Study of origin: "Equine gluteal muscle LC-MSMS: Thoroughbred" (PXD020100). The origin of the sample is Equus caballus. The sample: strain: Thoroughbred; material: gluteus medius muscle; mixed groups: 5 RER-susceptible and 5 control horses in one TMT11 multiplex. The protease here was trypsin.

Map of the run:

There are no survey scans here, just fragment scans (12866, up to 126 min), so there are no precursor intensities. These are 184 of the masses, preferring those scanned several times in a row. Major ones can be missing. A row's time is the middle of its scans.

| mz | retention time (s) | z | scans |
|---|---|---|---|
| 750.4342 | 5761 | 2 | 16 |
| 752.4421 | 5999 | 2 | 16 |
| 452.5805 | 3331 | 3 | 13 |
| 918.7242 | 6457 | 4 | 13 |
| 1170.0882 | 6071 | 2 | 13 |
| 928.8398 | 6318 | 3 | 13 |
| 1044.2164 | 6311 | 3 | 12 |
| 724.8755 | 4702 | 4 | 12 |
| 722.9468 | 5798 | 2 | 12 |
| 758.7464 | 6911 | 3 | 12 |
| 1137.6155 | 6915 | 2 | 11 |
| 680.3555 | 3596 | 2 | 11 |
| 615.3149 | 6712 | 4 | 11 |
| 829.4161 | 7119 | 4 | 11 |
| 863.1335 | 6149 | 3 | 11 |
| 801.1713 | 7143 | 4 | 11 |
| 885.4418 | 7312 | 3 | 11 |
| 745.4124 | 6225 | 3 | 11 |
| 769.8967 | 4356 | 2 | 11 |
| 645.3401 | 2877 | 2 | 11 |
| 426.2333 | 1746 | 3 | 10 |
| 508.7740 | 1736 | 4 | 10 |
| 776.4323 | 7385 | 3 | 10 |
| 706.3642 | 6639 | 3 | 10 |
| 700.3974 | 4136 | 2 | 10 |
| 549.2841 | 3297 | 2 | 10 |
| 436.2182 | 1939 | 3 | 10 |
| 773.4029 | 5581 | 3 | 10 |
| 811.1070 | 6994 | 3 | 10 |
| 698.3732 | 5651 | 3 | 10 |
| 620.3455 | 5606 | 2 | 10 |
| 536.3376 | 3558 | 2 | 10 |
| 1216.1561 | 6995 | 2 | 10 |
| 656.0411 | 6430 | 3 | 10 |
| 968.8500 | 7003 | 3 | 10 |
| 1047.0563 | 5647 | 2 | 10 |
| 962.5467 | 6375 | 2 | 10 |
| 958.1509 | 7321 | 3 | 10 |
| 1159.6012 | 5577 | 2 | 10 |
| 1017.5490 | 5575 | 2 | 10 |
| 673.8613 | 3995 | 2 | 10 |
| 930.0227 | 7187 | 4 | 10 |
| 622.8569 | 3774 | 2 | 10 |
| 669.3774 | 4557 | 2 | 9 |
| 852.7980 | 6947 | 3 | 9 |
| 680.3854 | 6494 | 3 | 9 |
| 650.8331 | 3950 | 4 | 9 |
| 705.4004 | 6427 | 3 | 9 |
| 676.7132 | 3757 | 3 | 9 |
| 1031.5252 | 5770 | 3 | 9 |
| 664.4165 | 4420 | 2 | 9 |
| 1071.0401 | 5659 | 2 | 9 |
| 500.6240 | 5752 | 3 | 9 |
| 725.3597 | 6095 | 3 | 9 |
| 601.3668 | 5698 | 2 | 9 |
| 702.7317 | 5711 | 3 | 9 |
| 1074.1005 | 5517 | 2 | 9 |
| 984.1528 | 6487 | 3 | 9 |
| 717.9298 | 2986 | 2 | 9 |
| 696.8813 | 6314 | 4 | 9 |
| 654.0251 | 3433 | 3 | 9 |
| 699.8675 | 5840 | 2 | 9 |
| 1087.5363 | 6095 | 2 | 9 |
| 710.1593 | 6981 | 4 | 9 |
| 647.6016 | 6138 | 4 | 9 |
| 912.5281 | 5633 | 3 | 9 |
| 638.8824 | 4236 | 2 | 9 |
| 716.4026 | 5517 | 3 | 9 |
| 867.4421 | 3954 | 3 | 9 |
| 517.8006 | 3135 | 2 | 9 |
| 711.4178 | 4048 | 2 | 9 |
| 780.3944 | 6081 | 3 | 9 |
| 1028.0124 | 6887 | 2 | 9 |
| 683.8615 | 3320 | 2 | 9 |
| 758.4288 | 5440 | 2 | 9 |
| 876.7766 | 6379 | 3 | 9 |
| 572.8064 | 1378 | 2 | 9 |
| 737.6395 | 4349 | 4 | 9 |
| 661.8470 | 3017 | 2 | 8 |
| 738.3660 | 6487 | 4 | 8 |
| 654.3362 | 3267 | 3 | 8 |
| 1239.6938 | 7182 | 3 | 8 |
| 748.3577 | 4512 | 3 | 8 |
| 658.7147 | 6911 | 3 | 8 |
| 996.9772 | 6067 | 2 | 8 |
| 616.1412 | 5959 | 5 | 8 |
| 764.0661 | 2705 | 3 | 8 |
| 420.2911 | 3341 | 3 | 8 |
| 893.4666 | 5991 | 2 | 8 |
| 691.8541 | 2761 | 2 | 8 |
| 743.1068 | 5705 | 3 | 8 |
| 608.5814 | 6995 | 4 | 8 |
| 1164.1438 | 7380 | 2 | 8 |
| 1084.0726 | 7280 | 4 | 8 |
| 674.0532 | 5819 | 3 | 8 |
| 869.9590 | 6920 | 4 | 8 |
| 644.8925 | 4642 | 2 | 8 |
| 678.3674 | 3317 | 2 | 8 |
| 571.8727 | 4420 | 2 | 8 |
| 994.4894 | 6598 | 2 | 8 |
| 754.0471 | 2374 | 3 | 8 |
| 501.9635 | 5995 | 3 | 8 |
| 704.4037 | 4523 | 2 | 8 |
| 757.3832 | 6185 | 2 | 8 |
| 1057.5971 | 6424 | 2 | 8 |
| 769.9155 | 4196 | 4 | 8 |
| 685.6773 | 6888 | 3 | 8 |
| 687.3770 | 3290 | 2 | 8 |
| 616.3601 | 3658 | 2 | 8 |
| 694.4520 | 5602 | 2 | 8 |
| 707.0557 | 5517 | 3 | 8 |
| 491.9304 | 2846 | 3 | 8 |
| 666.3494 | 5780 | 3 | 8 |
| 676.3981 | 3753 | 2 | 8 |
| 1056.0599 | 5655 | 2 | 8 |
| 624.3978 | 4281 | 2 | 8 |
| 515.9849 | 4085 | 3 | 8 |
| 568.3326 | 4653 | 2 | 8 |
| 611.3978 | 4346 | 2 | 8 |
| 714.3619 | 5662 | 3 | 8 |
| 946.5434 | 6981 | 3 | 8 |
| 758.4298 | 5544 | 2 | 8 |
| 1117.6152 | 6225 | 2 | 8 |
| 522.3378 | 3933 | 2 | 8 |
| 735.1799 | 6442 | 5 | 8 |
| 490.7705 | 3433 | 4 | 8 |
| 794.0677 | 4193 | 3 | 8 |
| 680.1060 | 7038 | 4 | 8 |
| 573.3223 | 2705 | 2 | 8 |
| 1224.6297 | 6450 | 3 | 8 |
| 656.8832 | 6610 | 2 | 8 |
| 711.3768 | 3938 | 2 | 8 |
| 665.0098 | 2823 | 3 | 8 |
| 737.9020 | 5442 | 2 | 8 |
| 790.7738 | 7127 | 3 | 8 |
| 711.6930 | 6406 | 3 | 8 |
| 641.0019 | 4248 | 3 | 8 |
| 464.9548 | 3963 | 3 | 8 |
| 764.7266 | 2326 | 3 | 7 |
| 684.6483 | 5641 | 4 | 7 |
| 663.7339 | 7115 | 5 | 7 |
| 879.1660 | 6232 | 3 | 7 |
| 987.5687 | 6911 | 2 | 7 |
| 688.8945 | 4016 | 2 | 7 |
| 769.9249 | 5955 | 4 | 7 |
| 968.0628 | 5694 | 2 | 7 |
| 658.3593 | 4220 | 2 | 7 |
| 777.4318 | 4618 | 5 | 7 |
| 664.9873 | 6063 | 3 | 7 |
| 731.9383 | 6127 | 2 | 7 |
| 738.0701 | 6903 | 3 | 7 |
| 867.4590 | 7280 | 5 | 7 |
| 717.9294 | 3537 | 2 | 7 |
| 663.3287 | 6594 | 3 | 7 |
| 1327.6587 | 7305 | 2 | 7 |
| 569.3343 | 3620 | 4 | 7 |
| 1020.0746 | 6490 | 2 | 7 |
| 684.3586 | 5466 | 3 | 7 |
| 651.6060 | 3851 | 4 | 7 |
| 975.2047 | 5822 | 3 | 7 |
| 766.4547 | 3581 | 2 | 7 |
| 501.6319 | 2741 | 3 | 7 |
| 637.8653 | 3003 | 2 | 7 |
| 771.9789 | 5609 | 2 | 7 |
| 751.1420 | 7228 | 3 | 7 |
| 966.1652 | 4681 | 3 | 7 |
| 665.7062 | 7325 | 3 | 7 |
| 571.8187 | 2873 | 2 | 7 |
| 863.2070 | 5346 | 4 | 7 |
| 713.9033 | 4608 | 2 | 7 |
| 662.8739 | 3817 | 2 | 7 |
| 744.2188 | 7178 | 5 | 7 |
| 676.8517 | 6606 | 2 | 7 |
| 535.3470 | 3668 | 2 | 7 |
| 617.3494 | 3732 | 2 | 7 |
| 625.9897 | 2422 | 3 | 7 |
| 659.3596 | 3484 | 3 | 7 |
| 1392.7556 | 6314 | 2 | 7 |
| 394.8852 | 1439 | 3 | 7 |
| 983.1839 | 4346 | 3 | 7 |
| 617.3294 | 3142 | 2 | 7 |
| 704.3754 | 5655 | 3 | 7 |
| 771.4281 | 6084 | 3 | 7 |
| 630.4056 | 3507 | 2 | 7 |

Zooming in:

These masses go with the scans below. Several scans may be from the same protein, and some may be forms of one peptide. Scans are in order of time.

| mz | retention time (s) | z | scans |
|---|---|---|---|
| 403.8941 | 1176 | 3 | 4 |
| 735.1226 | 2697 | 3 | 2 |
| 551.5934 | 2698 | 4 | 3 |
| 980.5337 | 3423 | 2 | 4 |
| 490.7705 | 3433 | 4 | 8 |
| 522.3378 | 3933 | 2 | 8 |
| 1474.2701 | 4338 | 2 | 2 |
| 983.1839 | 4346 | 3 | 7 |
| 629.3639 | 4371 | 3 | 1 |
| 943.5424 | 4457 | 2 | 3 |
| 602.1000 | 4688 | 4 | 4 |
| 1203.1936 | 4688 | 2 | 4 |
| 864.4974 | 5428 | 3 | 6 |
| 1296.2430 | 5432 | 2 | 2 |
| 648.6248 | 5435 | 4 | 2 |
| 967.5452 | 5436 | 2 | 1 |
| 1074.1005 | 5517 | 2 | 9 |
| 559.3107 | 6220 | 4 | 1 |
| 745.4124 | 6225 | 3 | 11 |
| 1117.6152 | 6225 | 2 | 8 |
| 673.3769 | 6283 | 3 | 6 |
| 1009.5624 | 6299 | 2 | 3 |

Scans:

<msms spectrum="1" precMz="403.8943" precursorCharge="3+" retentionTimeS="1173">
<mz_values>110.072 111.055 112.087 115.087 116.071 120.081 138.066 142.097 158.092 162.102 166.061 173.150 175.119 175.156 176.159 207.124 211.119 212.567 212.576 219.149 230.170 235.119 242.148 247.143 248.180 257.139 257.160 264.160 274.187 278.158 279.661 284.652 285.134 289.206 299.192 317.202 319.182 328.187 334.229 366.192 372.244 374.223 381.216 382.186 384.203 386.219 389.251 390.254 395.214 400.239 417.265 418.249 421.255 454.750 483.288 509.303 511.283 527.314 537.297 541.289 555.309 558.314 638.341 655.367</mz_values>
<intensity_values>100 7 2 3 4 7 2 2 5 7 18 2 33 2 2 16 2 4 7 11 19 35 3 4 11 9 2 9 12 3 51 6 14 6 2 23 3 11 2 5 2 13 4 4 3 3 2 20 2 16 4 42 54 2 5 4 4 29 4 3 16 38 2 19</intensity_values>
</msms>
Interpreted peaks:
- 175.119: y1
- 274.187: y2
- 421.255: y3
- 558.314: y4
- 279.661: y4++
- 655.367: y5
- 328.187: y5++
- 317.202: b1
- 418.249: b2
- 555.309: b3
- 278.158: b3++
- 395.214: b5++
- 158.092: y1-NH3
- 257.160: y2-NH3
- 541.289: y4-NH3
- 638.341: y5-NH3
- 400.239: b2-H2O
- 537.297: b3-H2O
- 289.206: a1
- 390.254: a2
- 527.314: a3
- 207.124: int HP-CO
- 219.149: int FV-CO
- 235.119: int HP
- 247.143: int FV
- 257.139: int HF-CO
- 285.134: int HF
- 382.186: int PHF
- 384.203: int HFV
- 110.072: immonium H
- 112.087: immonium R-NH3
- 120.081: immonium F
- 230.170: intact tag
Best candidate: (tmt)-STHPHFVR 99%

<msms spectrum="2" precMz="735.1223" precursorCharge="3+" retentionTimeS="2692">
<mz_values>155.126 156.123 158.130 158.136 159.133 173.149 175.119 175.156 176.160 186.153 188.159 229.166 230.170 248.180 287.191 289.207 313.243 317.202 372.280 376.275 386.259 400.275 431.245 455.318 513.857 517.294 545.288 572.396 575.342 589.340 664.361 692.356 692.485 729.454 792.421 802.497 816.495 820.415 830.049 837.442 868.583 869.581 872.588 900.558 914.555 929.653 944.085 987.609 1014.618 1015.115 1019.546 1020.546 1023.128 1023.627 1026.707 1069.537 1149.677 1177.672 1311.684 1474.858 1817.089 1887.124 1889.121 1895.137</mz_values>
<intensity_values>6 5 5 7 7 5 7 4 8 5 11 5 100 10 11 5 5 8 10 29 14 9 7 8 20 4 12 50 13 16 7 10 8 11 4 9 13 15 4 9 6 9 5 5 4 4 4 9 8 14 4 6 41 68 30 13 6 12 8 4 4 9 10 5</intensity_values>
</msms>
Interpreted peaks:
- 376.275: y1
- 572.396: y3
- 929.653: y4
- 1026.707: y5
- 513.857: y5++
- 692.485: y6++
- 830.049: y8++
- 944.085: y10++
- 317.202: b1
- 431.245: b2
- 545.288: b3
- 692.356: b4
- 820.415: b5
- 1177.672: b6
- 589.340: b6++
- 816.495: b8++
- 914.555: b10++
- 289.207: a1
- 517.294: a3
- 664.361: a4
- 792.421: a5
- 1149.677: a6
- 729.454: precursor-NH3+++
- 230.170: intact tag
Best candidate: (tmt)-SNNFQK(tmt)PK(tmt)PVK(tmt) 99%

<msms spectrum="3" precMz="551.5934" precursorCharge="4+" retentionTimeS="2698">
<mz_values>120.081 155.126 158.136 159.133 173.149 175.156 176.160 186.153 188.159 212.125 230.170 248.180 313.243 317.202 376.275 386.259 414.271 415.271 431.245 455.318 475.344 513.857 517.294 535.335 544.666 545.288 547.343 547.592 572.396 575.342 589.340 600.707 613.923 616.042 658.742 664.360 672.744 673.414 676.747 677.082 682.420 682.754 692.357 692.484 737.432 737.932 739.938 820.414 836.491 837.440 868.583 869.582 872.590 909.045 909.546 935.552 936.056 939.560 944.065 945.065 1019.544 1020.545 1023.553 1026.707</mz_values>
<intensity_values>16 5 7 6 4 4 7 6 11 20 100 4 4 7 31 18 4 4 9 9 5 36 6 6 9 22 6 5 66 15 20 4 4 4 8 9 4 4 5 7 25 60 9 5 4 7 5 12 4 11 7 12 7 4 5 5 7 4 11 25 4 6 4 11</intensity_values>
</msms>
The same neutral mass as scan 2, in a different charge state and at about the same time. The peaks in common include scan 2's b4, b5, b6++, y1, y3, y5, y5++ and y6++.
Interpreted peaks:
- 376.275: y1
- 475.344: y2
- 572.396: y3
- 1026.707: y5
- 513.857: y5++
- 692.484: y6++
- 317.202: b1
- 431.245: b2
- 545.288: b3
- 692.357: b4
- 820.414: b5
- 589.340: b6++
- 544.666: b8+++
- 517.294: a3
- 664.360: a4
- 547.343: precursor-NH3++++
- 120.081: immonium F
- 230.170: intact tag
- 547.592: precursor-NH3++++ M+1
Best candidate: (tmt)-SNNFQK(tmt)PK(tmt)PVK(tmt) 99%

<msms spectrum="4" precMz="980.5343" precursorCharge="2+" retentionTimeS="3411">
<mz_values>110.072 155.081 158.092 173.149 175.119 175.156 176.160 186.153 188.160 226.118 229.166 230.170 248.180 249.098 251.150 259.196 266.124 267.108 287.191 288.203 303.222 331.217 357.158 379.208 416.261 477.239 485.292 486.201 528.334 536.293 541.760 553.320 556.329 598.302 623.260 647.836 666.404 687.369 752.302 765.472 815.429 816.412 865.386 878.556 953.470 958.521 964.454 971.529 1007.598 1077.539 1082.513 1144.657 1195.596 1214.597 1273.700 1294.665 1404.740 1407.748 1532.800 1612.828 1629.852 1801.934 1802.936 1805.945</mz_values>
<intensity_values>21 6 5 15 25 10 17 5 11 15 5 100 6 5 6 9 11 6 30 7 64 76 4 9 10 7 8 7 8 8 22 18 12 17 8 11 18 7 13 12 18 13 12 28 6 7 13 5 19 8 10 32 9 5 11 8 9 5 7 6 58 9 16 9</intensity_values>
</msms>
Interpreted peaks:
- 175.119: y1
- 288.203: y2
- 416.261: y3
- 553.320: y4
- 666.404: y5
- 765.472: y6
- 878.556: y7
- 1007.598: y8
- 1144.657: y9
- 1273.700: y10
- 1404.740: y11
- 1532.800: y13
- 1629.852: y14
- 815.429: y14++
- 331.217: b1
- 485.292: b3
- 556.329: b4
- 687.369: b5
- 816.412: b6
- 953.470: b7
- 477.239: b7++
- 1082.513: b8
- 541.760: b8++
- 1195.596: b9
- 598.302: b9++
- 1294.665: b10
- 647.836: b10++
- 1407.748: b11
- 158.092: y1-NH3
- 536.293: y4-NH3
- 1612.828: y14-NH3
- 303.222: a1
- 528.334: a4
- 971.529: precursor-H2O++
- 155.081: int PG
- 226.118: int PGA
- 249.098: int EH-H2O
- 251.150: int LH
- 266.124: int HQ
- 267.108: int EH
- 357.158: int PGAM
- 379.208: int LHQ
- 486.201: int PGAME
- 623.260: int PGAMEH
- 110.072: immonium H
- 230.170: intact tag
Best candidate: (tmt)-TPGAMEHELVLHQLR 99%

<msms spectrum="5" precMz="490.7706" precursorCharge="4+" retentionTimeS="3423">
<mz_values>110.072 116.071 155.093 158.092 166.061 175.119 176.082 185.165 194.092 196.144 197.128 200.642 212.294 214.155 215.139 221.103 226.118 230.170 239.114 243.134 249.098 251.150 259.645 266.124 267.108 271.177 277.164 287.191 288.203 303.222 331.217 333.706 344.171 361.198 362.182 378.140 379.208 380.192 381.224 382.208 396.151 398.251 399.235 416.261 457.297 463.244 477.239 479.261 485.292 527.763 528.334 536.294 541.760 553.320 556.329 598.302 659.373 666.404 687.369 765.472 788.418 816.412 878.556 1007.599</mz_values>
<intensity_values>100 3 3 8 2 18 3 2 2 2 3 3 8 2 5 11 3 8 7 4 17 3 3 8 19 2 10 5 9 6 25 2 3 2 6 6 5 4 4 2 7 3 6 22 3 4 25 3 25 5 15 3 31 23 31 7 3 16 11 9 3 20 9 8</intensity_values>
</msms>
Same neutral mass as scan 4, in a different charge state and at about the same time. The peaks in common include scan 4's y1, y2, y3, y4, y5, y6, y7 and y8.
Interpreted peaks:
- 175.119: y1
- 288.203: y2
- 416.261: y3
- 553.320: y4
- 277.164: y4++
- 666.404: y5
- 333.706: y5++
- 765.472: y6
- 878.556: y7
- 1007.599: y8
- 331.217: b1
- 485.292: b3
- 556.329: b4
- 687.369: b5
- 816.412: b6
- 477.239: b7++
- 541.760: b8++
- 598.302: b9++
- 158.092: y1-NH3
- 271.177: y2-NH3
- 398.251: y3-H2O
- 399.235: y3-NH3
- 536.294: y4-NH3
- 303.222: a1
- 457.297: a3
- 528.334: a4
- 659.373: a5
- 788.418: a6
- 215.139: int EL-CO
- 226.118: int PGA
- 239.114: int EH-CO
- 243.134: int EL
- 249.098: int EH-H2O
- 251.150: int LH
- 266.124: int HQ
- 267.108: int EH
- 362.182: int HEL-H2O
- 378.140: int EHE-H2O
- 379.208: int LHQ
- 380.192: int HEL
- 396.151: int EHE
- 479.261: int HELV
- 110.072: immonium H
- 230.170: intact tag
Best candidate: (tmt)-TPGAMEHELVLHQLR 99%

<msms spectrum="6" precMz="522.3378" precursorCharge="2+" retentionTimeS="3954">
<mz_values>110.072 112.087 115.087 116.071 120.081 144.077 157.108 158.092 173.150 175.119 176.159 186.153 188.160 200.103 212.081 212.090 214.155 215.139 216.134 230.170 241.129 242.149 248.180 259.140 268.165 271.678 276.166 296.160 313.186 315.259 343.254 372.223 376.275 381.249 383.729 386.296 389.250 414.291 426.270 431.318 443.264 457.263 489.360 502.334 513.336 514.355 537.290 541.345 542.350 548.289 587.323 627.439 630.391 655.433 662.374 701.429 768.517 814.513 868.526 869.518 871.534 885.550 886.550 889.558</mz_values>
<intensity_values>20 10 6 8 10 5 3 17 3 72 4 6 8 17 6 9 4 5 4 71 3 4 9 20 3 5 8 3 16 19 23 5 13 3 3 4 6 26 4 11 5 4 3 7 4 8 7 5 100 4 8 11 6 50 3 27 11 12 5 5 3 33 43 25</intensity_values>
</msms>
Interpreted peaks:
- 175.119: y1
- 276.166: y2
- 389.250: y3
- 502.334: y4
- 630.391: y5
- 701.429: y6
- 343.254: b1
- 414.291: b2
- 542.350: b3
- 655.433: b4
- 768.517: b5
- 157.108: y1-H2O
- 158.092: y1-NH3
- 259.140: y2-NH3
- 372.223: y3-NH3
- 315.259: a1
- 386.296: a2
- 514.355: a3
- 627.439: a4
- 513.336: precursor-H2O++
- 200.103: int AQ
- 214.155: int QI-CO
- 215.139: int IT
- 242.149: int QI
- 313.186: int AQI
- 426.270: int AQII
- 112.087: immonium R-NH3
- 230.170: intact tag
Best candidate: (tmt)-LAQIITR 99%

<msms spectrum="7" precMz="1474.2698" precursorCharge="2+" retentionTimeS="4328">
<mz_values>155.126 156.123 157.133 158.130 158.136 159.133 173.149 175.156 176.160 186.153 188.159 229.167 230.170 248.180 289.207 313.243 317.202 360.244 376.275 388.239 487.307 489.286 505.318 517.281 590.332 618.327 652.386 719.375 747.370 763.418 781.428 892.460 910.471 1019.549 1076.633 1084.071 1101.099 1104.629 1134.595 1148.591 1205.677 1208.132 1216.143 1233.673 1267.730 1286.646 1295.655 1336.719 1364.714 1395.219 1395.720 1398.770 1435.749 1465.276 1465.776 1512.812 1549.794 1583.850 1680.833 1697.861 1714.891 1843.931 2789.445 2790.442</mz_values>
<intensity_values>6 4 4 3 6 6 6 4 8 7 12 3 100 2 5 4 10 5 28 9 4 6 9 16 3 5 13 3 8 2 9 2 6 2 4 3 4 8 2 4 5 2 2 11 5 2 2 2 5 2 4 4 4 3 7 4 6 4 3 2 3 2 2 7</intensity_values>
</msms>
Interpreted peaks:
- 376.275: y1
- 505.318: y2
- 652.386: y3
- 781.428: y4
- 910.471: y5
- 1267.730: y6
- 1398.770: y7
- 1512.812: y8
- 1583.850: y9
- 1714.891: y10
- 1843.931: y11
- 1101.099: y12++
- 1216.143: y14++
- 317.202: b1
- 388.239: b2
- 517.281: b3
- 618.327: b4
- 747.370: b5
- 1104.629: b6
- 1233.673: b7
- 1364.714: b8
- 1435.749: b9
- 1549.794: b10
- 1680.833: b11
- 1019.549: b12++
- 1084.071: b13++
- 1148.591: b14++
- 1286.646: b16++
- 487.307: y2-H2O
- 763.418: y4-H2O
- 892.460: y5-H2O
- 1697.861: y10-NH3
- 289.207: a1
- 360.244: a2
- 489.286: a3
- 590.332: a4
- 719.375: a5
- 1076.633: a6
- 1205.677: a7
- 1336.719: a8
- 1465.276: precursor-H2O++
- 1465.776: precursor-NH3++
- 230.170: intact tag
Best candidate: (tmt)-SAETEK(tmt)EMANMK(tmt)EEFEK(tmt) 99%

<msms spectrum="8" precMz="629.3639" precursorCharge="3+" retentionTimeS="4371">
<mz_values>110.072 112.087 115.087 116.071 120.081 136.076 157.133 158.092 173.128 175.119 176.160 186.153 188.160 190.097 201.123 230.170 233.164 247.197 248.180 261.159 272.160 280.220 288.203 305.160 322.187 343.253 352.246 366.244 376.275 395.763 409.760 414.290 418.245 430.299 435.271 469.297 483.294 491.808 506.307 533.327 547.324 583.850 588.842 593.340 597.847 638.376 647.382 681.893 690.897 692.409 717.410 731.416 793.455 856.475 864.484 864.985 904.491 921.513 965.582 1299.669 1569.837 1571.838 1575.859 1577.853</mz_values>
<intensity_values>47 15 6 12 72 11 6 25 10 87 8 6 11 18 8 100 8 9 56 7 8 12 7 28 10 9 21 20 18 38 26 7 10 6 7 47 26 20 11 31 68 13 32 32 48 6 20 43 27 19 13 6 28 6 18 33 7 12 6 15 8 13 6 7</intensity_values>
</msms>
Interpreted peaks:
- 175.119: y1
- 322.187: y2
- 435.271: y3
- 506.307: y4
- 593.340: y5
- 692.409: y6
- 793.455: y7
- 921.513: y8
- 1299.669: y12
- 366.244: b3++
- 409.760: b4++
- 965.582: b5
- 483.294: b5++
- 547.324: b6++
- 597.847: b7++
- 647.382: b8++
- 690.897: b9++
- 158.092: y1-NH3
- 305.160: y2-NH3
- 418.245: y3-NH3
- 904.491: y8-NH3
- 588.842: b7-H2O++
- 638.376: b8-H2O++
- 681.893: b9-H2O++
- 717.410: b10-H2O++
- 173.128: int TV-CO
- 201.123: int TV
- 233.164: int LF-CO
- 261.159: int LF
- 272.160: int SAL
- 112.087: immonium R-NH3
- 120.081: immonium F
- 230.170: intact tag
Best candidate: (tmt)-K(tmt)GSSFQTVSALFR 99%

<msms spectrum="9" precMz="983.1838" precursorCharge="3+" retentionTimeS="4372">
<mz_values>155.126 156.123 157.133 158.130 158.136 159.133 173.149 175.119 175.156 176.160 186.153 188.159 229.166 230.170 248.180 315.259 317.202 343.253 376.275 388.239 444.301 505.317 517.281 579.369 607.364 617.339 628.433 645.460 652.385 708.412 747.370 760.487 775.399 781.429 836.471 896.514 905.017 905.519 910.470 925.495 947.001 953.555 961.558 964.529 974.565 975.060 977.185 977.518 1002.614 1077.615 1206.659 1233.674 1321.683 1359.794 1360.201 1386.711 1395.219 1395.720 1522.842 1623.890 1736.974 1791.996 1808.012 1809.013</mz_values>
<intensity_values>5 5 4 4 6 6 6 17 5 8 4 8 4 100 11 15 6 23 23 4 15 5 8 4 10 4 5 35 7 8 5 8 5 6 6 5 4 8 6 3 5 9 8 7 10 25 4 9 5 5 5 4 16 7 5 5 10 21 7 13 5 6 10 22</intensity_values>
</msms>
The same neutral mass as scan 7, at another charge. Recurring here: scan 7's b3, b5, b7, y1, y2, y3, y4 and y5.
Interpreted peaks:
- 376.275: y1
- 505.317: y2
- 652.385: y3
- 781.429: y4
- 910.470: y5
- 317.202: b1
- 388.239: b2
- 517.281: b3
- 747.370: b5
- 1233.674: b7
- 617.339: b7++
- 775.399: b10++
- 977.185: precursor-H2O+++
- 977.518: precursor-NH3+++
- 230.170: intact tag
Best candidate: (tmt)-SAETEK(tmt)EMANMK(tmt)EEFEK(tmt) 90%
Probable second peptide in the scan: (tmt)-LTYTQQLEDLK(tmt)R (2+, m/z 983.57): y1 175.119, b2 444.301, b3 607.364, y3 645.460, b4 708.412, y4 760.487, b5 836.471, b6 964.529, y6 1002.614, b7 1077.615, b8 1206.659, b9 1321.683, y10 1522.842, y11 1623.890

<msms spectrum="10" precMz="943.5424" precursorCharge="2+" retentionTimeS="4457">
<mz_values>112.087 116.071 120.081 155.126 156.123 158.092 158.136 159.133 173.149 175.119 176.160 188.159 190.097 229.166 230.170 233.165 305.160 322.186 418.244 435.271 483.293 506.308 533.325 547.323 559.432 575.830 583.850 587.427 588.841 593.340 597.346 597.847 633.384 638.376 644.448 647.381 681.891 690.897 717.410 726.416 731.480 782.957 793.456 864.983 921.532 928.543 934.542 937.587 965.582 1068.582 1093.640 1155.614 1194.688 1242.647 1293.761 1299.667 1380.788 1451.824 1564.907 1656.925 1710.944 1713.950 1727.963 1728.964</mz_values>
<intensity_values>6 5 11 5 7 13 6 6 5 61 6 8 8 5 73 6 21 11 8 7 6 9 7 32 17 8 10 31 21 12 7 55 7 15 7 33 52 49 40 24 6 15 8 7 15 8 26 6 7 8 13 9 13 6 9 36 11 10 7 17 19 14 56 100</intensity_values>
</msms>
Same neutral mass as scan 8, at another charge. Recurring here: scan 8's b9++, y1, y2, y3, y4, y5, y7 and y12.
Interpreted peaks:
- 175.119: y1
- 322.186: y2
- 435.271: y3
- 506.308: y4
- 593.340: y5
- 793.456: y7
- 1068.582: y9
- 1155.614: y10
- 1242.647: y11
- 1299.667: y12
- 587.427: b1
- 644.448: b2
- 731.480: b3
- 965.582: b5
- 1093.640: b6
- 547.323: b6++
- 1194.688: b7
- 597.847: b7++
- 1293.761: b8
- 647.381: b8++
- 1380.788: b9
- 690.897: b9++
- 1451.824: b10
- 726.416: b10++
- 1564.907: b11
- 782.957: b11++
- 158.092: y1-NH3
- 305.160: y2-NH3
- 418.244: y3-NH3
- 588.841: b7-H2O++
- 638.376: b8-H2O++
- 681.891: b9-H2O++
- 717.410: b10-H2O++
- 559.432: a1
- 937.587: a5
- 934.542: precursor-H2O++
- 112.087: immonium R-NH3
- 120.081: immonium F
- 230.170: intact tag
Best candidate: (tmt)-K(tmt)GSSFQTVSALFR 99%

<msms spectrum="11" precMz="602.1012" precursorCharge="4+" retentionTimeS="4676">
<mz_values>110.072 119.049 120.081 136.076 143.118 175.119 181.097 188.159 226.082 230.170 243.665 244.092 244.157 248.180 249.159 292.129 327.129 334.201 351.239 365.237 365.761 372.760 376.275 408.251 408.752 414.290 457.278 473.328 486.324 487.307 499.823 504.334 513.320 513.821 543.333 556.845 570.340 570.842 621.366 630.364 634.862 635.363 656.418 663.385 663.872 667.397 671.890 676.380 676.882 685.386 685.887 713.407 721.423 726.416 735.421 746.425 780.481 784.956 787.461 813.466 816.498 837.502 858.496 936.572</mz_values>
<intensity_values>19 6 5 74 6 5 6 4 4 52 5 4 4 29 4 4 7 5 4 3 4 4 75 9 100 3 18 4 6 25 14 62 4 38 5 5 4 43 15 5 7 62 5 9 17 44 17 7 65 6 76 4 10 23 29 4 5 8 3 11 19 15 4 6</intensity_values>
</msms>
Interpreted peaks:
- 376.275: y1
- 504.334: y2
- 667.397: y3
- 334.201: y3++
- 780.481: y4
- 837.502: y5
- 936.572: y6
- 351.239: b2++
- 816.498: b3
- 408.752: b3++
- 457.278: b4++
- 513.821: b5++
- 570.842: b6++
- 635.363: b7++
- 685.887: b8++
- 735.421: b9++
- 784.956: b10++
- 813.466: b11++
- 486.324: y2-H2O
- 487.307: y2-NH3
- 244.157: y2-NH3++
- 676.882: b8-H2O++
- 726.416: b9-H2O++
- 226.082: int NE-H2O
- 244.092: int NE
- 292.129: int YQ
- 570.340: int K(tmt)DP
- 136.076: immonium Y
- 230.170: intact tag
Best candidate: (tmt)-NK(tmt)DPLNETVVGLYQK(tmt) 99%

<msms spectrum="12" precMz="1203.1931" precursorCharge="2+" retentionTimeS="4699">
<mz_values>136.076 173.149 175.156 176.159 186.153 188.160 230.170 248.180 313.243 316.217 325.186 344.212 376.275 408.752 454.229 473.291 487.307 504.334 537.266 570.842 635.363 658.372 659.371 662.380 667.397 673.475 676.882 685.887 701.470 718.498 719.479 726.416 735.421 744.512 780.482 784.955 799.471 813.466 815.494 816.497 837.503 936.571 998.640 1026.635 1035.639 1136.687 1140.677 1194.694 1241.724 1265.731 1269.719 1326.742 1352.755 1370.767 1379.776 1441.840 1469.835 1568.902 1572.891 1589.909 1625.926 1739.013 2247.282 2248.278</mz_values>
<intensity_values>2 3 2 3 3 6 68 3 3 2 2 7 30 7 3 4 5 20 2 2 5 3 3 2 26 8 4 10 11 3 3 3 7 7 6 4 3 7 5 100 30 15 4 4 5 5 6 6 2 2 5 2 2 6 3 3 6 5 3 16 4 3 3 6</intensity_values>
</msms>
Same neutral mass as scan 11, in a different charge state and at about the same time. The peaks in common include scan 11's b10++, b11++, y1, y2, y3, y4, y5 and y6.
Interpreted peaks:
- 376.275: y1
- 504.334: y2
- 667.397: y3
- 780.482: y4
- 837.503: y5
- 936.571: y6
- 1035.639: y7
- 1136.687: y8
- 1265.731: y9
- 1379.776: y10
- 1589.909: y12
- 344.212: b1
- 701.470: b2
- 816.497: b3
- 1026.635: b5
- 1140.677: b6
- 1269.719: b7
- 635.363: b7++
- 1370.767: b8
- 685.887: b8++
- 1469.835: b9
- 735.421: b9++
- 1568.902: b10
- 784.955: b10++
- 1625.926: b11
- 813.466: b11++
- 1739.013: b12
- 487.307: y2-NH3
- 1572.891: y12-NH3
- 799.471: b3-NH3
- 1352.755: b8-H2O
- 676.882: b8-H2O++
- 726.416: b9-H2O++
- 316.217: a1
- 673.475: a2
- 998.640: a5
- 1241.724: a7
- 1441.840: a9
- 1194.694: precursor-NH3++
- 325.186: int PLN
- 454.229: int PLNE
- 473.291: int K(tmt)D
- 136.076: immonium Y
- 230.170: intact tag
Best candidate: (tmt)-NK(tmt)DPLNETVVGLYQK(tmt) 99%

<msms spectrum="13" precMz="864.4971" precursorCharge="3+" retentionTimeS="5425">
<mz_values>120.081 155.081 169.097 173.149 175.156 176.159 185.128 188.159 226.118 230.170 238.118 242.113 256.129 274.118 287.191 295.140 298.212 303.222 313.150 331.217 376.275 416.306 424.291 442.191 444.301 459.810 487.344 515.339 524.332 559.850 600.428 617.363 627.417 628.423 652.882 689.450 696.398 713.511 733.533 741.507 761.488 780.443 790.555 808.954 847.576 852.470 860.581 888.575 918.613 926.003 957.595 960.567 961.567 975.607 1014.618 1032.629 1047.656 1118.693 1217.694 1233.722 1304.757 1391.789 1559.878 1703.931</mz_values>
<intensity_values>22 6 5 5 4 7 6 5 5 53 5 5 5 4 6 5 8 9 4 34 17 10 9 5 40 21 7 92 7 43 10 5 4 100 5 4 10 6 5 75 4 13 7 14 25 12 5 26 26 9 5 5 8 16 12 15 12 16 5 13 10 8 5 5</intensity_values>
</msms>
Interpreted peaks:
- 376.275: y1
- 733.533: y2
- 790.555: y3
- 847.576: y4
- 424.291: y4++
- 918.613: y5
- 459.810: y5++
- 1047.656: y6
- 524.332: y6++
- 1118.693: y7
- 559.850: y7++
- 1233.722: y8
- 617.363: y8++
- 1304.757: y9
- 652.882: y9++
- 1391.789: y10
- 696.398: y10++
- 1559.878: y12
- 780.443: y12++
- 808.954: y13++
- 1703.931: y14
- 852.470: y14++
- 926.003: y15++
- 331.217: b1
- 444.301: b2
- 515.339: b3
- 628.423: b4
- 741.507: b5
- 888.575: b6
- 975.607: b7
- 1032.629: b8
- 957.595: b7-H2O
- 1014.618: b8-H2O
- 303.222: a1
- 416.306: a2
- 487.344: a3
- 600.428: a4
- 713.511: a5
- 860.581: a6
- 155.081: int GP
- 169.097: int PA
- 185.128: int LA
- 226.118: int GPA
- 238.118: int PAS-H2O
- 242.113: int SGP
- 256.129: int PAS
- 298.212: int LAL
- 313.150: int SGPA
- 442.191: int PASAD
- 120.081: immonium F
- 230.170: intact tag
Best candidate: (tmt)-TLALLFSGPASADAEAGGK(tmt)K(tmt) 99%

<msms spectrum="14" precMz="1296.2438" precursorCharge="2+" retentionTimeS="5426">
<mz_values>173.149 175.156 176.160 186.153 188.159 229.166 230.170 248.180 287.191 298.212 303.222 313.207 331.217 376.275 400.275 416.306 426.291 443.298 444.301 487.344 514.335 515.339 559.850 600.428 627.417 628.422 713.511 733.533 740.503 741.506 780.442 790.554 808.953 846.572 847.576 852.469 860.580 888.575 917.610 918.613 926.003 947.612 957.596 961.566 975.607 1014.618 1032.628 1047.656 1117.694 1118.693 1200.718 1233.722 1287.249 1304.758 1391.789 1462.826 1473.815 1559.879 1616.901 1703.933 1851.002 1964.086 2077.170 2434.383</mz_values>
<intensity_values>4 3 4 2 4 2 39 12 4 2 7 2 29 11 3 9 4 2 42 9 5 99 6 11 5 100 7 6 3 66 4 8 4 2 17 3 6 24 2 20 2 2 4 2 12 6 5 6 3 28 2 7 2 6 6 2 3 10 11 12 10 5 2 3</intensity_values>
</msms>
The same neutral mass as scan 13, at another charge and at about the same time. The peaks in common include scan 13's y9, y10, y12, y12++, y13++, y14, y14++ and y15++.
Interpreted peaks:
- 376.275: y1
- 733.533: y2
- 790.554: y3
- 847.576: y4
- 918.613: y5
- 1047.656: y6
- 1118.693: y7
- 1233.722: y8
- 1304.758: y9
- 1391.789: y10
- 1462.826: y11
- 1559.879: y12
- 780.442: y12++
- 1616.901: y13
- 808.953: y13++
- 1703.933: y14
- 852.469: y14++
- 1851.002: y15
- 926.003: y15++
- 1964.086: y16
- 2077.170: y17
- 331.217: b1
- 444.301: b2
- 515.339: b3
- 628.422: b4
- 741.506: b5
- 888.575: b6
- 975.607: b7
- 1032.628: b8
- 1200.718: b10
- 1473.815: b13
- 426.291: b2-H2O
- 957.596: b7-H2O
- 1014.618: b8-H2O
- 303.222: a1
- 416.306: a2
- 487.344: a3
- 600.428: a4
- 713.511: a5
- 860.580: a6
- 947.612: a7
- 1287.249: precursor-H2O++
- 298.212: int LAL
- 230.170: intact tag
Best candidate: (tmt)-TLALLFSGPASADAEAGGK(tmt)K(tmt) 99%

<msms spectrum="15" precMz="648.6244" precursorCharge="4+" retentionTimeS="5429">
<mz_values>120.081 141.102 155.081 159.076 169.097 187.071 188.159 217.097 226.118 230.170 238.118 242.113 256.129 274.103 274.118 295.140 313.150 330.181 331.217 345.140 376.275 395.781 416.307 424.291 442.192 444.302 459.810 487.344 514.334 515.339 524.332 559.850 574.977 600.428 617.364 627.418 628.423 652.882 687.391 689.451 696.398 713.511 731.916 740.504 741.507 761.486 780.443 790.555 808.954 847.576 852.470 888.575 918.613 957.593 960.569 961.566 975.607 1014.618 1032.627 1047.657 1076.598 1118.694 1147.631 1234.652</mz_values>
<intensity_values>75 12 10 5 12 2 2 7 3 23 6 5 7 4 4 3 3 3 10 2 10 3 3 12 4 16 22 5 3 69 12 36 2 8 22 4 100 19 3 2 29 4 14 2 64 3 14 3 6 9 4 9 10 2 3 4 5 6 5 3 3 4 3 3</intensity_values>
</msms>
Same neutral mass as scan 13, at another charge and at about the same time. Shared peaks include that scan's y7, y7++, y8++, y9++, y10++, y12++, y13++ and y14++.
Interpreted peaks:
- 376.275: y1
- 790.555: y3
- 395.781: y3++
- 847.576: y4
- 424.291: y4++
- 918.613: y5
- 459.810: y5++
- 1047.657: y6
- 524.332: y6++
- 1118.694: y7
- 559.850: y7++
- 617.364: y8++
- 652.882: y9++
- 696.398: y10++
- 731.916: y11++
- 780.443: y12++
- 808.954: y13++
- 852.470: y14++
- 331.217: b1
- 444.302: b2
- 515.339: b3
- 628.423: b4
- 741.507: b5
- 888.575: b6
- 975.607: b7
- 1032.627: b8
- 687.391: y10-H2O++
- 957.593: b7-H2O
- 1014.618: b8-H2O
- 416.307: a2
- 487.344: a3
- 600.428: a4
- 713.511: a5
- 141.102: int PA-CO
- 155.081: int GP
- 159.076: int AS
- 169.097: int PA
- 187.071: int AD
- 226.118: int GPA
- 238.118: int PAS-H2O
- 242.113: int SGP
- 256.129: int PAS
- 274.103: int SAD
- 313.150: int SGPA
- 345.140: int ASAD
- 442.192: int PASAD
- 120.081: immonium F
- 230.170: intact tag
Best candidate: (tmt)-TLALLFSGPASADAEAGGK(tmt)K(tmt) 99%

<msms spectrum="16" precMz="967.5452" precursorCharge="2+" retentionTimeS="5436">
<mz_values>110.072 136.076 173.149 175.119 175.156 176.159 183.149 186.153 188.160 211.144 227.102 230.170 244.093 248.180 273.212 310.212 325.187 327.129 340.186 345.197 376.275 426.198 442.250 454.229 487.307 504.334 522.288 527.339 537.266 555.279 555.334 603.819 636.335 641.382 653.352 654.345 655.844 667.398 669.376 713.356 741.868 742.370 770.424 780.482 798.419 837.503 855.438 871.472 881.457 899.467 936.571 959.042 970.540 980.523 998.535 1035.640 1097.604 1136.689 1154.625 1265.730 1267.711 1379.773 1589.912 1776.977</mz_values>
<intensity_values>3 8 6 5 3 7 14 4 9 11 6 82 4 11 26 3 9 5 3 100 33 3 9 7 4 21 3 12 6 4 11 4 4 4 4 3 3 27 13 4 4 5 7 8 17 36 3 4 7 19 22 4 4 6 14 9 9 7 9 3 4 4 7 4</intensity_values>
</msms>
Relative to scan 12, the neutral mass is about 471.30 Da lighter. Recurring here: scan 12's y4, y5, y6, y7, y8, y9, y10 and y12. Shifted by that mass: that scan's b3 to 345.197 (b1 here), b5 to 555.334 (b3 here), b6 to 669.376 (b4 here), b7 to 798.419 (b5 here), b8 to 899.467 (b6 here).
Interpreted peaks:
- 376.275: y1
- 504.334: y2
- 667.398: y3
- 780.482: y4
- 837.503: y5
- 936.571: y6
- 1035.640: y7
- 1136.689: y8
- 1265.730: y9
- 1379.773: y10
- 1589.912: y12
- 345.197: b1
- 442.250: b2
- 555.334: b3
- 669.376: b4
- 798.419: b5
- 899.467: b6
- 998.535: b7
- 1097.604: b8
- 1154.625: b9
- 1267.711: b10
- 487.307: y2-NH3
- 881.457: b6-H2O
- 980.523: b7-H2O
- 527.339: a3
- 641.382: a4
- 770.424: a5
- 871.472: a6
- 970.540: a7
- 959.042: precursor-NH3++
- 183.149: int PL-CO
- 211.144: int PL
- 244.093: int NE
- 325.187: int PLN
- 454.229: int PLNE
- 555.279: int PLNET
- 654.345: int PLNETV
- 136.076: immonium Y
- 230.170: intact tag
Best candidate: (tmt)-DPLNETVVGLYQK(tmt) 99%

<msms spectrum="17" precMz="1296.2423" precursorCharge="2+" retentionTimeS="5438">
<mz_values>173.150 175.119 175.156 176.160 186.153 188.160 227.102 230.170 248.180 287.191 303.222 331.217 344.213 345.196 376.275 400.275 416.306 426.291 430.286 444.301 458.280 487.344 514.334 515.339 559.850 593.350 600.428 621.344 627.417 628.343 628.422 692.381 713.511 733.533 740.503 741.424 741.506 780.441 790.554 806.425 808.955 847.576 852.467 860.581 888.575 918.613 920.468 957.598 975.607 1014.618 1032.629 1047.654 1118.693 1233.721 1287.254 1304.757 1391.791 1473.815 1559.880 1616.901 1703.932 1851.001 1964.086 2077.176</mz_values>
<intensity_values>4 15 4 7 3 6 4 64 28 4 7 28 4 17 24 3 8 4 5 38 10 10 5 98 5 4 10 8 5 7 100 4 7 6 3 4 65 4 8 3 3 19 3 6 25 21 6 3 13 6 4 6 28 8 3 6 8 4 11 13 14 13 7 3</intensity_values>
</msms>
The same neutral mass as scan 13, in a different charge state and at about the same time. The peaks in common include that scan's y8, y9, y10, y12, y12++, y13++, y14 and y14++.
Interpreted peaks:
- 376.275: y1
- 733.533: y2
- 790.554: y3
- 847.576: y4
- 918.613: y5
- 1047.654: y6
- 1118.693: y7
- 1233.721: y8
- 1304.757: y9
- 1391.791: y10
- 1559.880: y12
- 780.441: y12++
- 1616.901: y13
- 808.955: y13++
- 1703.932: y14
- 852.467: y14++
- 1851.001: y15
- 1964.086: y16
- 2077.176: y17
- 331.217: b1
- 444.301: b2
- 515.339: b3
- 628.422: b4
- 741.506: b5
- 888.575: b6
- 975.607: b7
- 1032.629: b8
- 1473.815: b13
- 426.291: b2-H2O
- 957.598: b7-H2O
- 1014.618: b8-H2O
- 303.222: a1
- 416.306: a2
- 487.344: a3
- 600.428: a4
- 713.511: a5
- 860.581: a6
- 1287.254: precursor-H2O++
- 230.170: intact tag
Best candidate: (tmt)-TLALLFSGPASADAEAGGK(tmt)K(tmt) 99%

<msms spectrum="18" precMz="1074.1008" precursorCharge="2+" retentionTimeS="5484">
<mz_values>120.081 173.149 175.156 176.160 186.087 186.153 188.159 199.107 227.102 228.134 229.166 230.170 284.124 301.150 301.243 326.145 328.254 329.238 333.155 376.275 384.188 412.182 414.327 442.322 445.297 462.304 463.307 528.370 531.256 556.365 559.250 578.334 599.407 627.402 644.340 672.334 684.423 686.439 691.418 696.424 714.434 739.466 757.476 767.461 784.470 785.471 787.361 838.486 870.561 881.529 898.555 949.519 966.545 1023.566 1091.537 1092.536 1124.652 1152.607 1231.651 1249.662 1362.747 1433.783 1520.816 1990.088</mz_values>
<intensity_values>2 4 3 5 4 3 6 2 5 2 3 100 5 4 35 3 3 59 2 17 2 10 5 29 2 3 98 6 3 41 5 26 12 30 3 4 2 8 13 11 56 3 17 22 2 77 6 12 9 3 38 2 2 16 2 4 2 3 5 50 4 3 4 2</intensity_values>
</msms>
Interpreted peaks:
- 376.275: y1
- 463.307: y2
- 578.334: y3
- 691.418: y4
- 838.486: y5
- 966.545: y6
- 1023.566: y7
- 1152.607: y8
- 1249.662: y9
- 1362.747: y10
- 1433.783: y11
- 1520.816: y12
- 329.238: b1
- 442.322: b2
- 556.365: b3
- 627.402: b4
- 714.434: b5
- 785.471: b6
- 898.555: b7
- 1124.652: b9
- 445.297: y2-H2O
- 949.519: y6-NH3
- 1231.651: y9-H2O
- 696.424: b5-H2O
- 767.461: b6-H2O
- 881.529: b7-NH3
- 301.243: a1
- 414.327: a2
- 528.370: a3
- 599.407: a4
- 686.439: a5
- 757.476: a6
- 870.561: a7
- 186.087: int NA
- 199.107: int PE-CO
- 227.102: int PE
- 228.134: int LN
- 284.124: int PEG
- 333.155: int GQF
- 412.182: int PEGQ
- 559.250: int PEGQF
- 672.334: int PEGQFI
- 120.081: immonium F
- 230.170: intact tag
Best candidate: (tmt)-VLNASAIPEGQFIDSK(tmt) 99%

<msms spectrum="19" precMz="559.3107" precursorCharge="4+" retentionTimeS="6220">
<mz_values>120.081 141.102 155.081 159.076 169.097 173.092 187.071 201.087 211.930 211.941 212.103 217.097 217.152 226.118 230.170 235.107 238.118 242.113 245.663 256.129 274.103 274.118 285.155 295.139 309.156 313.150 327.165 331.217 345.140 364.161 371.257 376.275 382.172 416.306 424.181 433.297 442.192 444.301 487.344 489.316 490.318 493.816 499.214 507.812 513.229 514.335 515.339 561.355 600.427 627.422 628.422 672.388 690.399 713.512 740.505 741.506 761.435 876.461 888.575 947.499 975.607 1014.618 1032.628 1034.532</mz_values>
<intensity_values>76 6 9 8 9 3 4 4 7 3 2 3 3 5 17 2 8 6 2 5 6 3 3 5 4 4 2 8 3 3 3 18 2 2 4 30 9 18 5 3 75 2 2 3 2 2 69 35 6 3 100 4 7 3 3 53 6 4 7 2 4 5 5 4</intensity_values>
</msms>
Compared with scan 15, the neutral mass is about 357.25 Da lighter. Recurring here: scan 15's b2, b3, b4, b5, b6, b7, b8 and y1. Moved by the same mass, divided by the ion's charge: that scan's y3 to 433.297 (y2 here), y3++ to 217.152 (y2++ here), y4 to 490.318 (y3 here), y4++ to 245.663 (y3++ here), y5 to 561.355 (y4 here).
Interpreted peaks:
- 376.275: y1
- 433.297: y2
- 217.152: y2++
- 490.318: y3
- 245.663: y3++
- 561.355: y4
- 690.399: y5
- 761.435: y6
- 876.461: y7
- 947.499: y8
- 1034.532: y9
- 331.217: b1
- 444.301: b2
- 515.339: b3
- 628.422: b4
- 741.506: b5
- 888.575: b6
- 975.607: b7
- 1032.628: b8
- 672.388: y5-H2O
- 1014.618: b8-H2O
- 416.306: a2
- 487.344: a3
- 600.427: a4
- 713.512: a5
- 141.102: int PA-CO
- 155.081: int GP
- 159.076: int AS
- 169.097: int PA
- 173.092: int AE-CO
- 187.071: int AD
- 201.087: int AE
- 217.097: int FS-H2O
- 226.118: int GPA
- 235.107: int FS
- 238.118: int PAS-H2O
- 242.113: int SGP
- 256.129: int PAS
- 274.103: int SAD
- 313.150: int SGPA
- 327.165: int PASA
- 345.140: int ASAD
- 442.192: int PASAD
- 513.229: int PASADA
- 120.081: immonium F
- 230.170: intact tag
Best candidate: (tmt)-TLALLFSGPASADAEAGGK(tmt) 99%

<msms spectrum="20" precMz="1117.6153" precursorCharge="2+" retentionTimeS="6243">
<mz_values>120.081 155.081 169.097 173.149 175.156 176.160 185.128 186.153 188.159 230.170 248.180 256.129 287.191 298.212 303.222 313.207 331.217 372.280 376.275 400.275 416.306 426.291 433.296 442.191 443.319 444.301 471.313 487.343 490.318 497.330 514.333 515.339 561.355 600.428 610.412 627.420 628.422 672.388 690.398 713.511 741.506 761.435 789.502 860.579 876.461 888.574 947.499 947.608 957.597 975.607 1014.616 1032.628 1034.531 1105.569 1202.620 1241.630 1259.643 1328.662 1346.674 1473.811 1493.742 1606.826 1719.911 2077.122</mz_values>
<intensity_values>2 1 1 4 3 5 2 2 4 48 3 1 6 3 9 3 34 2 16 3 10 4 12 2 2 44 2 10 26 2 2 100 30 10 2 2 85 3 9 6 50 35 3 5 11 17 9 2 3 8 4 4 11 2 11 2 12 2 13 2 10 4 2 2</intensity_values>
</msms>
The same neutral mass as scan 19, in a different charge state and at about the same time. The peaks in common include scan 19's y2, y3, y4, y5, y6, y7, y8 and y9.
Interpreted peaks:
- 376.275: y1
- 433.296: y2
- 490.318: y3
- 561.355: y4
- 690.398: y5
- 761.435: y6
- 876.461: y7
- 947.499: y8
- 1034.531: y9
- 1105.569: y10
- 1202.620: y11
- 1259.643: y12
- 1346.674: y13
- 1493.742: y14
- 1606.826: y15
- 1719.911: y16
- 331.217: b1
- 444.301: b2
- 515.339: b3
- 628.422: b4
- 741.506: b5
- 888.574: b6
- 975.607: b7
- 1032.628: b8
- 1473.811: b13
- 672.388: y5-H2O
- 1241.630: y12-H2O
- 1328.662: y13-H2O
- 426.291: b2-H2O
- 497.330: b3-H2O
- 610.412: b4-H2O
- 957.597: b7-H2O
- 1014.616: b8-H2O
- 303.222: a1
- 416.306: a2
- 487.343: a3
- 600.428: a4
- 713.511: a5
- 860.579: a6
- 947.608: a7
- 155.081: int GP
- 169.097: int PA
- 185.128: int LA
- 256.129: int PAS
- 298.212: int LAL
- 442.191: int PASAD
- 120.081: immonium F
- 230.170: intact tag
Best candidate: (tmt)-TLALLFSGPASADAEAGGK(tmt) 99%

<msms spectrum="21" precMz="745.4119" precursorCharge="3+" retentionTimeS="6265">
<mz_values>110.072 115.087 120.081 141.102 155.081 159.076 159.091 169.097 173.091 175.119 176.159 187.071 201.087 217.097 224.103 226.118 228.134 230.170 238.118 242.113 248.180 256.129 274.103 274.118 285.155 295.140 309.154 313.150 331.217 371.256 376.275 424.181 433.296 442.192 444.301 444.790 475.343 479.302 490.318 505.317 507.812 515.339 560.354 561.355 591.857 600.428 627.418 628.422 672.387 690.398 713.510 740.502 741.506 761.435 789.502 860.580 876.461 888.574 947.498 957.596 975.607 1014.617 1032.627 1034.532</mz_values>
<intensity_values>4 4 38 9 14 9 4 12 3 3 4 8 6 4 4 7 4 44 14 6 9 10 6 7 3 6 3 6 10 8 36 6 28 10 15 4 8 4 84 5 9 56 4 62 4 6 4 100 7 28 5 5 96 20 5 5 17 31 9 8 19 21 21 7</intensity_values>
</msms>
The same neutral mass as scan 19, at another charge. Recurring here: scan 19's y2, y3, y4, y5, y6, y7, y8 and y9.
Interpreted peaks:
- 376.275: y1
- 433.296: y2
- 490.318: y3
- 561.355: y4
- 690.398: y5
- 761.435: y6
- 876.461: y7
- 947.498: y8
- 1034.532: y9
- 331.217: b1
- 444.301: b2
- 515.339: b3
- 628.422: b4
- 741.506: b5
- 888.574: b6
- 975.607: b7
- 1032.627: b8
- 672.387: y5-H2O
- 957.596: b7-H2O
- 1014.617: b8-H2O
- 600.428: a4
- 713.510: a5
- 860.580: a6
- 141.102: int PA-CO
- 155.081: int GP
- 159.076: int AS
- 169.097: int PA
- 173.091: int AE-CO
- 187.071: int AD
- 201.087: int AE
- 224.103: int SGP-H2O
- 226.118: int GPA
- 238.118: int PAS-H2O
- 242.113: int SGP
- 256.129: int PAS
- 274.103: int SAD
- 313.150: int SGPA
- 442.192: int PASAD
- 120.081: immonium F
- 230.170: intact tag
Best candidate: (tmt)-TLALLFSGPASADAEAGGK(tmt) 99%

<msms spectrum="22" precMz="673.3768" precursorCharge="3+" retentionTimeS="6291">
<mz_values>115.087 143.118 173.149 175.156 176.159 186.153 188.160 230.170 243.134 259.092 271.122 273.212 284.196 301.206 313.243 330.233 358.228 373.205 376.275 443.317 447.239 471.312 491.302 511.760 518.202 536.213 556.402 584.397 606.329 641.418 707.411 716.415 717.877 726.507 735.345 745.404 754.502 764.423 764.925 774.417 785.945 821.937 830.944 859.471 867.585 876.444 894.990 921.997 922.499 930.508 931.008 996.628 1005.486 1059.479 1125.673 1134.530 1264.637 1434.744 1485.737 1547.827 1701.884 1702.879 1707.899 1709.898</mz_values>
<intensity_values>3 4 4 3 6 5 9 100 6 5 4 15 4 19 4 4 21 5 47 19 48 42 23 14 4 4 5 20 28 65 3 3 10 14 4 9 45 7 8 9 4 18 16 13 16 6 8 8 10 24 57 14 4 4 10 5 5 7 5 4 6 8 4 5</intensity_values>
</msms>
Interpreted peaks:
- 376.275: y1
- 491.302: y2
- 606.329: y3
- 447.239: y5++
- 511.760: y6++
- 1264.637: y8
- 1434.744: y10
- 717.877: y10++
- 1547.827: y11
- 774.417: y11++
- 859.471: y13++
- 301.206: b1
- 358.228: b2
- 471.312: b3
- 584.397: b4
- 641.418: b5
- 754.502: b6
- 867.585: b7
- 996.628: b8
- 1125.673: b9
- 764.423: b12++
- 821.937: b13++
- 745.404: y4-NH3
- 373.205: y4-NH3++
- 876.444: y5-NH3
- 1005.486: y6-NH3
- 1134.530: y7-NH3
- 273.212: a1
- 330.233: a2
- 443.317: a3
- 556.402: a4
- 726.507: a6
- 243.134: int LE
- 259.092: int EE
- 284.196: int GLL
- 518.202: int MRDD
- 230.170: intact tag
- 764.925: b12++ M+1
Best candidate: (tmt)-AGLLGLLEEMRDDK(tmt) 99%

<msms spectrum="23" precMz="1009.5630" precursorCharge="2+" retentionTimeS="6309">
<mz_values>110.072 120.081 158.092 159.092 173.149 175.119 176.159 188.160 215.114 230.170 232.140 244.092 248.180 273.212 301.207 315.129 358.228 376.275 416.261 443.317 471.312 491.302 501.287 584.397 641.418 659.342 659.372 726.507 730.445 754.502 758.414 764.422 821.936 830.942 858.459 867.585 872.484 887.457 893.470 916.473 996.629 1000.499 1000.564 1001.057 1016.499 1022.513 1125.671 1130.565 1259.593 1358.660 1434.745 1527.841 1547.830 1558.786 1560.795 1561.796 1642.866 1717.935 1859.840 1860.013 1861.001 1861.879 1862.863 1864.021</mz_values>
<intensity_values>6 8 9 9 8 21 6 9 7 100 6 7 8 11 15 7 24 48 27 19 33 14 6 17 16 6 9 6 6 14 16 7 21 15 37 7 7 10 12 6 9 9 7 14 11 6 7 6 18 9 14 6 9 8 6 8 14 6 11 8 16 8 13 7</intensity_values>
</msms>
Same neutral mass as scan 22, in a different charge state and at about the same time. Recurring here: that scan's b8, b9, b12++, b13++, y1, y2, y10 and y11.
Interpreted peaks:
- 376.275: y1
- 491.302: y2
- 893.470: y5
- 1022.513: y6
- 1434.745: y10
- 1547.830: y11
- 1717.935: y13
- 301.207: b1
- 358.228: b2
- 471.312: b3
- 584.397: b4
- 641.418: b5
- 754.502: b6
- 867.585: b7
- 996.629: b8
- 1125.671: b9
- 1527.841: b12
- 764.422: b12++
- 1642.866: b13
- 821.936: b13++
- 273.212: a1
- 443.317: a3
- 726.507: a6
- 1000.564: precursor-H2O++
- 1001.057: precursor-NH3++
- 230.170: intact tag
Best candidate: (tmt)-AGLLGLLEEMRDDK(tmt) 99%

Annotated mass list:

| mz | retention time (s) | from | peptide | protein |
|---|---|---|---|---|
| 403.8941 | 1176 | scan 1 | (tmt)-STHPHFVR | MYH1 (or a close relative) |
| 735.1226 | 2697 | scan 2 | (tmt)-SNNFQK(tmt)PK(tmt)PVK(tmt) | MYH1 |
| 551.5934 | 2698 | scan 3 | (tmt)-SNNFQK(tmt)PK(tmt)PVK(tmt) | MYH1 |
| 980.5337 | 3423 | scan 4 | (tmt)-TPGAMEHELVLHQLR | MYH1 (or a close relative) |
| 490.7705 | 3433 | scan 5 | (tmt)-TPGAMEHELVLHQLR | MYH1 (or a close relative) |
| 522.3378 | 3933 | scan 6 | (tmt)-LAQIITR | MYH1 (or a close relative) |
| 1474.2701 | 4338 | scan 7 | (tmt)-SAETEK(tmt)EMANMK(tmt)EEFEK(tmt) | MYH1 |
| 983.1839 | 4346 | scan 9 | (tmt)-SAETEK(tmt)EMANMK(tmt)EEFEK(tmt) | MYH1 |
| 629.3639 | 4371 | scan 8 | (tmt)-K(tmt)GSSFQTVSALFR | MYH1 (or a close relative) |
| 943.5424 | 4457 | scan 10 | (tmt)-K(tmt)GSSFQTVSALFR | MYH1 (or a close relative) |
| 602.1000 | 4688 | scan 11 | (tmt)-NK(tmt)DPLNETVVGLYQK(tmt) | MYH1 (or a close relative) |
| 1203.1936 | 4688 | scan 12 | (tmt)-NK(tmt)DPLNETVVGLYQK(tmt) | MYH1 (or a close relative) |
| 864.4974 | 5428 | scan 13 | (tmt)-TLALLFSGPASADAEAGGK(tmt)K(tmt) | MYH1 |
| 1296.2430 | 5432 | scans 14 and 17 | (tmt)-TLALLFSGPASADAEAGGK(tmt)K(tmt) | MYH1 |
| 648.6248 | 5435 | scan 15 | (tmt)-TLALLFSGPASADAEAGGK(tmt)K(tmt) | MYH1 |
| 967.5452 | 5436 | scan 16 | (tmt)-DPLNETVVGLYQK(tmt) | MYH1 (or a close relative) |
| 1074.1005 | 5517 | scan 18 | (tmt)-VLNASAIPEGQFIDSK(tmt) | MYH1 (or a close relative) |
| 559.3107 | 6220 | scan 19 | (tmt)-TLALLFSGPASADAEAGGK(tmt) | MYH1 |
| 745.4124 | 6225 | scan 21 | (tmt)-TLALLFSGPASADAEAGGK(tmt) | MYH1 |
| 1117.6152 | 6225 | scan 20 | (tmt)-TLALLFSGPASADAEAGGK(tmt) | MYH1 |
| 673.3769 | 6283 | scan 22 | (tmt)-AGLLGLLEEMRDDK(tmt) | MYH1 (or a close relative) |
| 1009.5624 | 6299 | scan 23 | (tmt)-AGLLGLLEEMRDDK(tmt) | MYH1 (or a close relative) |

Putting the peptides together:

- Scans 1, 2, 3, 4, 5, 6, 7, 8, 9, 10, 11, 12, 13, 14, 15, 16, 17, 18, 19, 20, 21, 22 and 23: 12 peptides of Myosin-1 (MYH1, Q8MJV0). These scans cover residues 563-573, 600-614, 619-638, 643-655, 667-674, 683-697, 727-742, 770-790 and 845-861 of its 1938 residues. 8 of the peptides could also come from a close relative.